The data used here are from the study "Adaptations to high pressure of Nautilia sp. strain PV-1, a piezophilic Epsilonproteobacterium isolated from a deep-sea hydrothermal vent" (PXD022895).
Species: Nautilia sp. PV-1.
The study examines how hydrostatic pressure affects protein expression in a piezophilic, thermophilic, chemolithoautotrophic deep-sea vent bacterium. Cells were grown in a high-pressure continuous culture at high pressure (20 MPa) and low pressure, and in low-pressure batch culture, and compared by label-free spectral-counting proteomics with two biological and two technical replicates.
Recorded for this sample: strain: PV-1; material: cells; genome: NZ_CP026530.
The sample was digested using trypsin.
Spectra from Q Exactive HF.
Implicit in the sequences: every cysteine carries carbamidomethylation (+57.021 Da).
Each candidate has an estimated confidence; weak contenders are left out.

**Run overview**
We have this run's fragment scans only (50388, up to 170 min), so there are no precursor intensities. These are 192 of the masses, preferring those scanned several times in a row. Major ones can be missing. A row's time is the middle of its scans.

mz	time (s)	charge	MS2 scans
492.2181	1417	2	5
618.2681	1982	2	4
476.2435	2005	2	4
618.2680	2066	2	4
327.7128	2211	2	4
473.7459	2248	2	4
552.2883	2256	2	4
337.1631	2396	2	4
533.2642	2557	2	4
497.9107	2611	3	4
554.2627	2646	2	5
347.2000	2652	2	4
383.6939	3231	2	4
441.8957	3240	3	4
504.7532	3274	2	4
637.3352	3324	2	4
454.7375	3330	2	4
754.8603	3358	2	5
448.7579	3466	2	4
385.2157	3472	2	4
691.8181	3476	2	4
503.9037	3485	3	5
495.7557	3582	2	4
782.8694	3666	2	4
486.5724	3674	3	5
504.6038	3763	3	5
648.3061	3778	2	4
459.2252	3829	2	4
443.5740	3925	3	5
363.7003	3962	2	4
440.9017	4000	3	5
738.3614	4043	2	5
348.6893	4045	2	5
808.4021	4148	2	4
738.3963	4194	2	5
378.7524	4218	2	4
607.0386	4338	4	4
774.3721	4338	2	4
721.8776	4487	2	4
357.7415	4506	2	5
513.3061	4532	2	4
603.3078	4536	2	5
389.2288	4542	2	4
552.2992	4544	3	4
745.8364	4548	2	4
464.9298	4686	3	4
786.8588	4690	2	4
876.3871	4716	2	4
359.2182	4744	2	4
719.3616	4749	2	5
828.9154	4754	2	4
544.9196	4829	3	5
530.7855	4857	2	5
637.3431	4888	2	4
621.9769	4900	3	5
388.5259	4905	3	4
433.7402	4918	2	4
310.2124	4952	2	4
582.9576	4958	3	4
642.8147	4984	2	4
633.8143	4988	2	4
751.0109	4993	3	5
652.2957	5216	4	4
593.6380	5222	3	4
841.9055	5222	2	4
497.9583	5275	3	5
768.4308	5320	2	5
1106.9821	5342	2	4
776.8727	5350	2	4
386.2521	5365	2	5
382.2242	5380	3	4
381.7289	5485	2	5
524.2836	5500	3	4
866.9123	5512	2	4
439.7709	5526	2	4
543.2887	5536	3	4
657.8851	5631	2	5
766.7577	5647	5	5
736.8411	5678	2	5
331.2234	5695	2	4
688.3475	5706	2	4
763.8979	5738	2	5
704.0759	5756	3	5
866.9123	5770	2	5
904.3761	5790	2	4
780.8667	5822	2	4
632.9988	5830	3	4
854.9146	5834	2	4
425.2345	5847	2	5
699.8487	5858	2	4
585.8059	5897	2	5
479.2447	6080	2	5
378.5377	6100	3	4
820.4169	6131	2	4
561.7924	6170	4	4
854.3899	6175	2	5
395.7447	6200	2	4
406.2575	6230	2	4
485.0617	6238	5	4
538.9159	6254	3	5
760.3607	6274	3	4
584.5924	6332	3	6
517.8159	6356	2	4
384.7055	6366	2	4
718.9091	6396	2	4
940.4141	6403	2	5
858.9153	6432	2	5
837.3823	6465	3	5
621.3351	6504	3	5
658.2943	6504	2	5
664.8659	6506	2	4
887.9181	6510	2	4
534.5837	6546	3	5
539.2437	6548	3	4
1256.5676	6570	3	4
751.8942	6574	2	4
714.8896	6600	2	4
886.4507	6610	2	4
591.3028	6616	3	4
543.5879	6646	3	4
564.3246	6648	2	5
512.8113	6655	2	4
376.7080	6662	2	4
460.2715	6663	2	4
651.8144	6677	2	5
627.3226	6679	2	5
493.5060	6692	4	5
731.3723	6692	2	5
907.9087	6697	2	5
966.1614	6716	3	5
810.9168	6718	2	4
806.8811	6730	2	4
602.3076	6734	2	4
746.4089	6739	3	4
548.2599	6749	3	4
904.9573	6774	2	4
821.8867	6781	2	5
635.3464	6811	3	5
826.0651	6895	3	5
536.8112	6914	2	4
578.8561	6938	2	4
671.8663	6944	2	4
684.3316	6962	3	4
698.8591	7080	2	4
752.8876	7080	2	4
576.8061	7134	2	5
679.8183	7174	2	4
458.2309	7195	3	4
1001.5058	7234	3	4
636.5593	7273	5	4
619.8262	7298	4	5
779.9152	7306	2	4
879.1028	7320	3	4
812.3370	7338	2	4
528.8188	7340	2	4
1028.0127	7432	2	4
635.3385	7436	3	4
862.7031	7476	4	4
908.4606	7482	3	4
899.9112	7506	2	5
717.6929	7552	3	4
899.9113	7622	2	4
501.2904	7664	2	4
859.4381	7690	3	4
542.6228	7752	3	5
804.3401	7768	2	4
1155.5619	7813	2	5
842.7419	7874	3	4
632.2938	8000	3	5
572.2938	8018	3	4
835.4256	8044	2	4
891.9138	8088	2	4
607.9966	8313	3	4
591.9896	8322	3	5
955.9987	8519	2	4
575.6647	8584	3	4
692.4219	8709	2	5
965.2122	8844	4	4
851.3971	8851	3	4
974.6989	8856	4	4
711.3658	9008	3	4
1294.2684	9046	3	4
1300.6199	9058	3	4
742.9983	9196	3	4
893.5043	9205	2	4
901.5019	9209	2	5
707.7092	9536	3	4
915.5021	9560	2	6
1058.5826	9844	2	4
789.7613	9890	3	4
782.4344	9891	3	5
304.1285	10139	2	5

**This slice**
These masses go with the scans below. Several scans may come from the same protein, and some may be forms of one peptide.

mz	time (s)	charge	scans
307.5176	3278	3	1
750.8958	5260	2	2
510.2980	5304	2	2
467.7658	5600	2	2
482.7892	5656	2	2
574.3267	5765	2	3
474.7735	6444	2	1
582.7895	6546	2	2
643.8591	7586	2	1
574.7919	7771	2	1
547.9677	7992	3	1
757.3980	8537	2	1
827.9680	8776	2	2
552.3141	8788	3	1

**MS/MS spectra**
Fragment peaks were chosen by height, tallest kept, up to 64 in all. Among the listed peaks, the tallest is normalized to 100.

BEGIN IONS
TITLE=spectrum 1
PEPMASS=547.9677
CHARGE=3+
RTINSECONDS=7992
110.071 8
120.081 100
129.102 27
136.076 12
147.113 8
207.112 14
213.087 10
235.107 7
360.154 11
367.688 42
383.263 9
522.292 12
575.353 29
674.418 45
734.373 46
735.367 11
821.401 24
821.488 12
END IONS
Explained peaks: y1+ +K = 147.113, y4+ +FVE = 522.292, y6+ +PD = 734.373, y6++ = 367.688, y7+ +S = 821.401, b5+ = 575.353, b6+ +V = 674.418, b7+ +F = 821.488, y1-H2O+ = 129.102, internal FS-CO = 207.112, internal PD = 213.087, internal FS = 235.107, internal PDF = 360.154, internal LLGV = 383.263, imm F = 120.081, imm Y = 136.076
Potential peptides:
  KYLLGVFSPDFVEK, 90%

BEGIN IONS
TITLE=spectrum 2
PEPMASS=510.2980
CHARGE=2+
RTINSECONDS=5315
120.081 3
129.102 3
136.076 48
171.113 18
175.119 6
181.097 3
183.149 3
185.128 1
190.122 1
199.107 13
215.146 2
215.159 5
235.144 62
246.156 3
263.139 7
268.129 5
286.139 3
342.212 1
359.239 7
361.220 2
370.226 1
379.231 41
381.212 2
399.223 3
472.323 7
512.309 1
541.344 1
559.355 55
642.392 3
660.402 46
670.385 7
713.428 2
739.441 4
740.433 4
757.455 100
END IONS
Explained peaks: y1+ +R = 175.119, y2+ +A = 246.156, y3+ +L = 359.239, y4+ +I = 472.323, y5+ +S = 559.355, y6+ +T = 660.402, y7+ +P = 757.455, y7++ = 379.231, b2+ +YV = 263.139, y3-NH3+ = 342.212, y5-H2O+ = 541.344, y6-H2O+ = 642.392, y7-H2O+ = 739.441, y7-NH3+ = 740.433, y7-H2O++ = 370.226, a2+ = 235.144, internal PT-CO = 171.113, internal PT-H2O = 181.097, internal LA = 185.128, internal PT = 199.107, internal PTS-H2O = 268.129, internal PTS = 286.139, internal PTSI = 399.223, internal PTSIL = 512.309, imm Y = 136.076
Potential peptides:
  YVPTSILAR, 99%

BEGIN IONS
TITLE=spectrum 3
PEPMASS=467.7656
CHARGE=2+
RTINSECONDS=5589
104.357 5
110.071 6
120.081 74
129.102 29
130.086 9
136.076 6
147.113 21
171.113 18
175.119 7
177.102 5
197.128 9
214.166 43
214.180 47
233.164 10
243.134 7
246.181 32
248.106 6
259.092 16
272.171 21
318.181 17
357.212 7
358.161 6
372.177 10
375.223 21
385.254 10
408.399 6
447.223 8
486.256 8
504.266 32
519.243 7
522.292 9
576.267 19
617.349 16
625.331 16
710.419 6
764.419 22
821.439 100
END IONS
Explained peaks: y1+ +K = 147.113, y3+ +ID = 375.223, y4+ +E = 504.266, y5+ +I = 617.349, y6+ +F = 764.419, y7+ +G = 821.439, b2+ +LG = 171.113, b3+ +F = 318.181, y1-H2O+ = 129.102, y1-NH3+ = 130.086, y3-H2O+ = 357.212, y4-H2O+ = 486.256, internal IE = 243.134, internal EID = 358.161, internal GFIE = 447.223, imm F = 120.081
Potential peptides:
  LGFIEIDK, 99%

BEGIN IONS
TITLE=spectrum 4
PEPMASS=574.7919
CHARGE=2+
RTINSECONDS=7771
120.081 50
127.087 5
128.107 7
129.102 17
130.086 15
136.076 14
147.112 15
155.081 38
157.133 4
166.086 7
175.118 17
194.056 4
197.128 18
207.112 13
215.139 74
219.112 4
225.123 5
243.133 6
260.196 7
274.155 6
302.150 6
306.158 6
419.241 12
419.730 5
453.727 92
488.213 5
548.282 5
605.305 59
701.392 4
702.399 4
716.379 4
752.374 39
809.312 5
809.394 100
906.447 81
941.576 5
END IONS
Explained peaks: y1+ +R = 175.118, y2+ +M = 306.158, y3+ +L = 419.241, y4+ +E = 548.282, y5+ +G = 605.305, y6+ +F = 752.374, y7+ +G = 809.394, y8+ +P = 906.447, y8++ = 453.727, b2+ +EL = 243.133, b2-H2O+ = 225.123, a2+ = 215.139, internal PG-CO = 127.087, internal PG = 155.081, internal PGF = 302.150, internal PGFGE = 488.213, imm F = 120.081
Potential peptides:
  ELPGFGELMR, 99%

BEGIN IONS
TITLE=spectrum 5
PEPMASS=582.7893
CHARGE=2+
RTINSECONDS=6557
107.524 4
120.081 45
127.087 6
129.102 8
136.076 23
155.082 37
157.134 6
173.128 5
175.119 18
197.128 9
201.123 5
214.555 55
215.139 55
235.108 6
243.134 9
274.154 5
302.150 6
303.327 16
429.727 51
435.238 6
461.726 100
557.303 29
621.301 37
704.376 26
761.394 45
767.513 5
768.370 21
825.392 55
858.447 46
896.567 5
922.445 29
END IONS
Relative to scan 4, this peptide measures about 15.99 Da heavier. Shared peaks include that scan's b2+ and y1+. Moved by the same mass: scan 4's y3+ to 435.238, y5+ to 621.301, y6+ to 768.370, y7+ to 825.392, y8+ to 922.445.
Explained peaks: y1+ +R = 175.119, y3+ +LM[Oxidation] = 435.238, y5+ +GE = 621.301, y6+ +F = 768.370, y7+ +G = 825.392, y8+ +P = 922.445, y8++ = 461.726, b2+ +EL = 243.134, y5-CH4SO+ = 557.303, y5-H2O++ = 302.150, y6-CH4SO+ = 704.376, y7-CH4SO+ = 761.394, y8-CH4SO+ = 858.447, y8-CH4SO++ = 429.727, a2+ = 215.139, internal PG-CO = 127.087, internal PG = 155.082, imm F = 120.081
Potential peptides:
  ELPGFGELM[Oxidation]R, 99%

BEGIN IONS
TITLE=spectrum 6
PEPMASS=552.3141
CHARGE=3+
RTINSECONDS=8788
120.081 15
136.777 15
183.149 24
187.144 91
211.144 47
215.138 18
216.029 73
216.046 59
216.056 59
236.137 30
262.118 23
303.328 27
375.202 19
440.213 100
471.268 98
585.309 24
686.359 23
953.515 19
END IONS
Explained peaks: y5+ = 471.268, y5++ = 236.137, y6+ +N = 585.309, y7+ +T = 686.359, y10+ +GPL = 953.515, b2+ +TI = 215.138, a2+ = 187.144, internal PL-CO = 183.149, internal PL = 211.144, internal FN = 262.118, internal IFN = 375.202, imm F = 120.081
Potential peptides:
  TIFNILGPLTNPAGAR, 90%

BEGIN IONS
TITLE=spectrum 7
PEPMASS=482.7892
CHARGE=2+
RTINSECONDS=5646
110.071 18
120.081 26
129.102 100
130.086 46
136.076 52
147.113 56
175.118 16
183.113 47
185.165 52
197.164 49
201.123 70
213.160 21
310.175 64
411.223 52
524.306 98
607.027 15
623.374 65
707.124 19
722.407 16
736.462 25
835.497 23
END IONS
Explained peaks: y1+ +K = 147.113, y2+ +Y = 310.175, y3+ +T = 411.223, y4+ +L = 524.306, y5+ +V = 623.374, y6+ +L = 736.462, y1-H2O+ = 129.102, y1-NH3+ = 130.086, a2+ = 201.123, internal VL-CO = 185.165, internal VL = 213.160, imm Y = 136.076
Potential peptides:
  EVLVLTYK, 99%

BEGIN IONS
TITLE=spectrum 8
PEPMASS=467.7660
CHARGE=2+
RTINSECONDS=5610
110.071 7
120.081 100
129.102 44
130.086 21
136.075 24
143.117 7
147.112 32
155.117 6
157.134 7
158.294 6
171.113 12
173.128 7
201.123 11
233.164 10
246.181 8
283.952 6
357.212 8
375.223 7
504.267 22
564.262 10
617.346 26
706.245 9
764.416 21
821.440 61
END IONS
The same precursor as scan 3 and at about the same time. Recurring here: that scan's b2+, y1+, y3+, y4+, y5+, y6+ and y7+.
Explained peaks: y1+ +K = 147.112, y3+ +ID = 375.223, y4+ +E = 504.267, y5+ +I = 617.346, y6+ +F = 764.416, y7+ +G = 821.440, b2+ +LG = 171.113, y1-H2O+ = 129.102, y1-NH3+ = 130.086, y3-H2O+ = 357.212, a2+ = 143.117, imm F = 120.081
Potential peptides:
  LGFIEIDK, 99%

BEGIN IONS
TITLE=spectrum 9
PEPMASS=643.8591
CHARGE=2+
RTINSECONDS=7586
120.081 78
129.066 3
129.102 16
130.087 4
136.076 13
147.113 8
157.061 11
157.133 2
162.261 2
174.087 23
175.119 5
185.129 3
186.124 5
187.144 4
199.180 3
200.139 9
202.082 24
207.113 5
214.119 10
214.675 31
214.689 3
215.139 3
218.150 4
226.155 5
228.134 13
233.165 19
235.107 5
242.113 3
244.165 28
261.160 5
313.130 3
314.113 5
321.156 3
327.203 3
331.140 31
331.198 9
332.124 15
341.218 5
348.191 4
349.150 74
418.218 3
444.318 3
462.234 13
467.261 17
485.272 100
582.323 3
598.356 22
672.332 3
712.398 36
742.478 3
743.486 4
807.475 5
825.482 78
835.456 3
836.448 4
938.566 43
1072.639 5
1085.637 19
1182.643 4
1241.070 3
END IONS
Explained peaks: y1+ +K = 147.113, y2+ +P = 244.165, y3+ +S = 331.198, y5+ +PG = 485.272, y6+ +L = 598.356, y7+ +N = 712.398, y8+ +L = 825.482, y9+ +I = 938.566, y10+ +F = 1085.637, b2+ +NS = 202.082, b3+ +F = 349.150, b4+ +I = 462.234, y1-H2O+ = 129.102, y1-NH3+ = 130.087, y2-H2O+ = 226.155, y5-H2O+ = 467.261, y7-NH3++ = 348.191, y8-H2O+ = 807.475, b3-H2O+ = 331.140, b3-NH3+ = 332.124, b6-NH3+ = 672.332, a2+ = 174.087, a3+ = 321.156, internal LN-CO = 200.139, internal SF-CO = 207.113, internal LN = 228.134, internal FI-CO = 233.165, internal SF = 235.107, internal PGS = 242.113, internal FI = 261.160, internal ILN = 341.218, imm F = 120.081
Potential peptides:
  NSFILNLPGSPK, 99%

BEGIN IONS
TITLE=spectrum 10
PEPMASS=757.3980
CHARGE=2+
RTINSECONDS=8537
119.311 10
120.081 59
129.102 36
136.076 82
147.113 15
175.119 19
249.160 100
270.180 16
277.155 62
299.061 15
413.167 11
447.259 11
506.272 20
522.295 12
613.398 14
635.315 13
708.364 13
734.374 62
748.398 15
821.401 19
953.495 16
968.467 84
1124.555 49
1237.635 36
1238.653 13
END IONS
Against scan 1, this peptide measures about 128.10 Da lighter. Recurring here: that scan's y1+, y4+, y6+ and y7+. Shifted by that mass: scan 1's b5+ to 447.259 (b4+ here).
Explained peaks: y1+ +K = 147.113, y4+ +FVE = 522.295, y6+ +PD = 734.374, y7+ +S = 821.401, y8+ +F = 968.467, y10+ +GV = 1124.555, y11+ +L = 1237.635, b2+ +YL = 277.155, b4+ +LG = 447.259, b11+ = 1238.653, y1-H2O+ = 129.102, a2+ = 249.160, precursor-H2O++ = 748.398, internal LGV = 270.180, imm F = 120.081, imm Y = 136.076
Potential peptides:
  YLLGVFSPDFVEK, 99%

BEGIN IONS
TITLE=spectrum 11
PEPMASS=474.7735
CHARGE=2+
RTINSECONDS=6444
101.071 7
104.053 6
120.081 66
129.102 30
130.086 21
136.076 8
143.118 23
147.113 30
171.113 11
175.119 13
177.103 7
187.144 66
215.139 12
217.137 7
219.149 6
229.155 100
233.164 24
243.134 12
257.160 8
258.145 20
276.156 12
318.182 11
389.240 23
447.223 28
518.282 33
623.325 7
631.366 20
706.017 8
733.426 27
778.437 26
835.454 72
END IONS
Explained peaks: none
Potential peptides: unassigned

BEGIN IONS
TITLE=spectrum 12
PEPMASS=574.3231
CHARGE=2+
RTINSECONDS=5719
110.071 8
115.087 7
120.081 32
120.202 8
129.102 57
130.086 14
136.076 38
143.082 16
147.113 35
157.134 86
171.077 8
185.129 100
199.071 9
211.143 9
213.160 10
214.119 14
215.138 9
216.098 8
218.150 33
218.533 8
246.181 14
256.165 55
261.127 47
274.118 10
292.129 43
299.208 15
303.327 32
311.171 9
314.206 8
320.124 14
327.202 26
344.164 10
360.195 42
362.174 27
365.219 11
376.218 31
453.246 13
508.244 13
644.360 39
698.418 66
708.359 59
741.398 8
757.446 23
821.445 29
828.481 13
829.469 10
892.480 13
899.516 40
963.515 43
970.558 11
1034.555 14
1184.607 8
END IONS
Explained peaks: y1+ +K = 147.113, y2+ +V = 246.181, y4+ +M[Oxidation]D = 508.244, y5++ +L = 311.171, y9+ = 963.515, y10+ +A = 1034.555, b2+ +IA = 185.129, y1-H2O+ = 129.102, y1-NH3+ = 130.086, y9-CH4SO+ = 899.516, y10-CH4SO+ = 970.558, a2+ = 157.134, internal ALA = 256.165
Potential peptides:
  IASALALM[Oxidation]DVK, 60%
  IAASLALM[Oxidation]DVK, 25%
  anything else, 15%
These differ by one swap of neighbours.

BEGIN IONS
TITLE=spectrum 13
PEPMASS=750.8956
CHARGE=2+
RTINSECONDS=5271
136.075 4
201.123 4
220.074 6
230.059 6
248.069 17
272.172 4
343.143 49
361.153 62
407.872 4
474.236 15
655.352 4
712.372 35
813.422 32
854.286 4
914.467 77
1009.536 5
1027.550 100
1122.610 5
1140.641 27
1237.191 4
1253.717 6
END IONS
Explained peaks: y2+ +PR = 272.172, y7+ = 655.352, y8+ +G = 712.372, y9+ +T = 813.422, y10+ +T = 914.467, y11+ +L = 1027.550, y12+ +I = 1140.641, y13+ +L = 1253.717, b2+ +CS = 248.069, b3+ +L = 361.153, b4+ +I = 474.236, y11-H2O+ = 1009.536, b2-H2O+ = 230.059, b3-H2O+ = 343.143, a2+ = 220.074, internal SL = 201.123
Potential peptides:
  CSLILTTGGTGPAPR, 99%

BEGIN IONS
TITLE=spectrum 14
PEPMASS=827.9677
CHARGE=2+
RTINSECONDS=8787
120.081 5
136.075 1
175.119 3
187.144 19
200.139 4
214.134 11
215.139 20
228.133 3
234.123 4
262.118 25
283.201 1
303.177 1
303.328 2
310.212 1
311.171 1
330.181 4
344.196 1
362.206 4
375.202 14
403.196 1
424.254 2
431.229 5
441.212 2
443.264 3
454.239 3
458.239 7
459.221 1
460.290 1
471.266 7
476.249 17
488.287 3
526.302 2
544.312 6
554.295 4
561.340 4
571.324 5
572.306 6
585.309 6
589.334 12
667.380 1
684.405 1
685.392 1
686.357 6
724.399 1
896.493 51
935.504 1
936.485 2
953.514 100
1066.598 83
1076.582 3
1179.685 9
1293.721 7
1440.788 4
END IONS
Same neutral mass as scan 6, at another charge and at about the same time. The peaks in common include that scan's b2+, y5+, y6+, y7+ and y10+.
Explained peaks: y1+ +R = 175.119, y3+ +GA = 303.177, y5+ +PA = 471.266, y6+ +N = 585.309, y7+ +T = 686.357, y9+ +PL = 896.493, y10+ +G = 953.514, y11+ +L = 1066.598, y12+ +I = 1179.685, y13+ +N = 1293.721, y14+ +F = 1440.788, b2+ +TI = 215.139, b3+ +F = 362.206, b4+ +N = 476.249, b5+ +I = 589.334, y5-NH3+ = 454.239, y10-H2O+ = 935.504, y10-NH3+ = 936.485, b3-H2O+ = 344.196, b4-H2O+ = 458.239, b4-NH3+ = 459.221, b5-H2O+ = 571.324, b5-NH3+ = 572.306, b6-H2O+ = 684.405, b6-NH3+ = 685.392, a2+ = 187.144, a5+ = 561.340, internal NI-CO = 200.139, internal NI = 228.133, internal FN-CO = 234.123, internal FN = 262.118, internal IFN = 375.202, internal IFNI = 488.287, imm F = 120.081
Potential peptides:
  TIFNILGPLTNPAGAR, 99%

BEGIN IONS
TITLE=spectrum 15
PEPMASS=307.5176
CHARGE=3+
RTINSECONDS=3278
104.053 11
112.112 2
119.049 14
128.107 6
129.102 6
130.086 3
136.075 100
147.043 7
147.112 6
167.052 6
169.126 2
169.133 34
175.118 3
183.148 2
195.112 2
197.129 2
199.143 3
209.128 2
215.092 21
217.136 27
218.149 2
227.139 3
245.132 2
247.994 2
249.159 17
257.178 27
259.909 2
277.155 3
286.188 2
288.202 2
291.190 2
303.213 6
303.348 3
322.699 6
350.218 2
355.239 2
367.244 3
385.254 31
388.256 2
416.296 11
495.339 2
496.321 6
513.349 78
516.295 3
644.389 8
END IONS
Explained peaks: y1+ +K = 147.112, y2+ +R = 303.213, y3+ +I = 416.296, y4+ +P = 513.349, y4++ = 257.178, y5+ +M = 644.389, y5++ = 322.699, b2+ +YI = 277.155, y1-H2O+ = 129.102, y1-NH3+ = 130.086, y2-NH3+ = 286.188, y4-H2O+ = 495.339, y4-NH3+ = 496.321, a2+ = 249.159, internal IM-CO = 217.136, internal IM = 245.132, internal PIR = 367.244, imm M = 104.053, imm Y = 136.075
Potential peptides:
  YIMPIRK, 95%

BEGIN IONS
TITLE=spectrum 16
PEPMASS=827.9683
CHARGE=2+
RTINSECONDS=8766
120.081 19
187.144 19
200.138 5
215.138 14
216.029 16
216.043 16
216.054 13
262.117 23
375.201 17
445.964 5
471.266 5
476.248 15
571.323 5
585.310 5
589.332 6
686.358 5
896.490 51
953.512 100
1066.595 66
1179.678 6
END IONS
Same precursor as scan 14 and at about the same time. The peaks in common include scan 14's b5+, y5+, y6+, y7+, y9+, y10+, y11+ and y12+.
Explained peaks: y5+ = 471.266, y6+ +N = 585.310, y7+ +T = 686.358, y9+ +PL = 896.490, y10+ +G = 953.512, y11+ +L = 1066.595, y12+ +I = 1179.678, b2+ +TI = 215.138, b4+ +FN = 476.248, b5+ +I = 589.332, b5-H2O+ = 571.323, a2+ = 187.144, internal FN = 262.117, internal IFN = 375.201, imm F = 120.081
Potential peptides:
  TIFNILGPLTNPAGAR, 99%

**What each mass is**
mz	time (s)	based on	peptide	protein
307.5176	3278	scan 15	YIMPIRK	trpD
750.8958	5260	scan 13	CSLILTTGGTGPAPR	Molybdopterin adenylyltransferase (B9LAE0)
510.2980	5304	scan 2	YVPTSILAR	Molybdopterin adenylyltransferase (B9LAE0)
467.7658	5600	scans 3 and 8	LGFIEIDK	Amino-acid acetyltransferase (B9LAC9)
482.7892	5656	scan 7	EVLVLTYK	Amino-acid acetyltransferase (B9LAC9)
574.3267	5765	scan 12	IASALALM[Oxidation]DVK (uncertain)	trpD, if the peptide is right
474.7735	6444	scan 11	unknown	-
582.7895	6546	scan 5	ELPGFGELM[Oxidation]R	Molybdopterin adenylyltransferase (B9LAE0)
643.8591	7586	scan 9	NSFILNLPGSPK	Molybdopterin adenylyltransferase (B9LAE0)
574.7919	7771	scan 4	ELPGFGELMR	Molybdopterin adenylyltransferase (B9LAE0)
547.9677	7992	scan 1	KYLLGVFSPDFVEK	trpD
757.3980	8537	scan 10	YLLGVFSPDFVEK	trpD
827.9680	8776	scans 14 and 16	TIFNILGPLTNPAGAR	trpD
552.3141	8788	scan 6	TIFNILGPLTNPAGAR	trpD

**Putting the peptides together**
- Scans 1, 6, 10, 14, 15 and 16: 4 peptides of Anthranilate phosphoribosyltransferase (trpD, B9L981, Nautilia profundicola). These scans cover residues 150-156 and 162-191 of its 327 residues. Scan 12 may belong here too.
- Scans 2, 4, 5, 9 and 13: 4 peptides of Molybdopterin adenylyltransferase (NAMH_1204, B9LAE0, Nautilia profundicola). These scans cover residues 64-78, 92-101, 107-115 and 123-134 of its 171 residues.
- Scans 3, 7 and 8: 2 peptides of Amino-acid acetyltransferase (NAMH_1193, B9LAC9, Nautilia profundicola). These scans cover residues 103-110 and 117-124 of its 154 residues.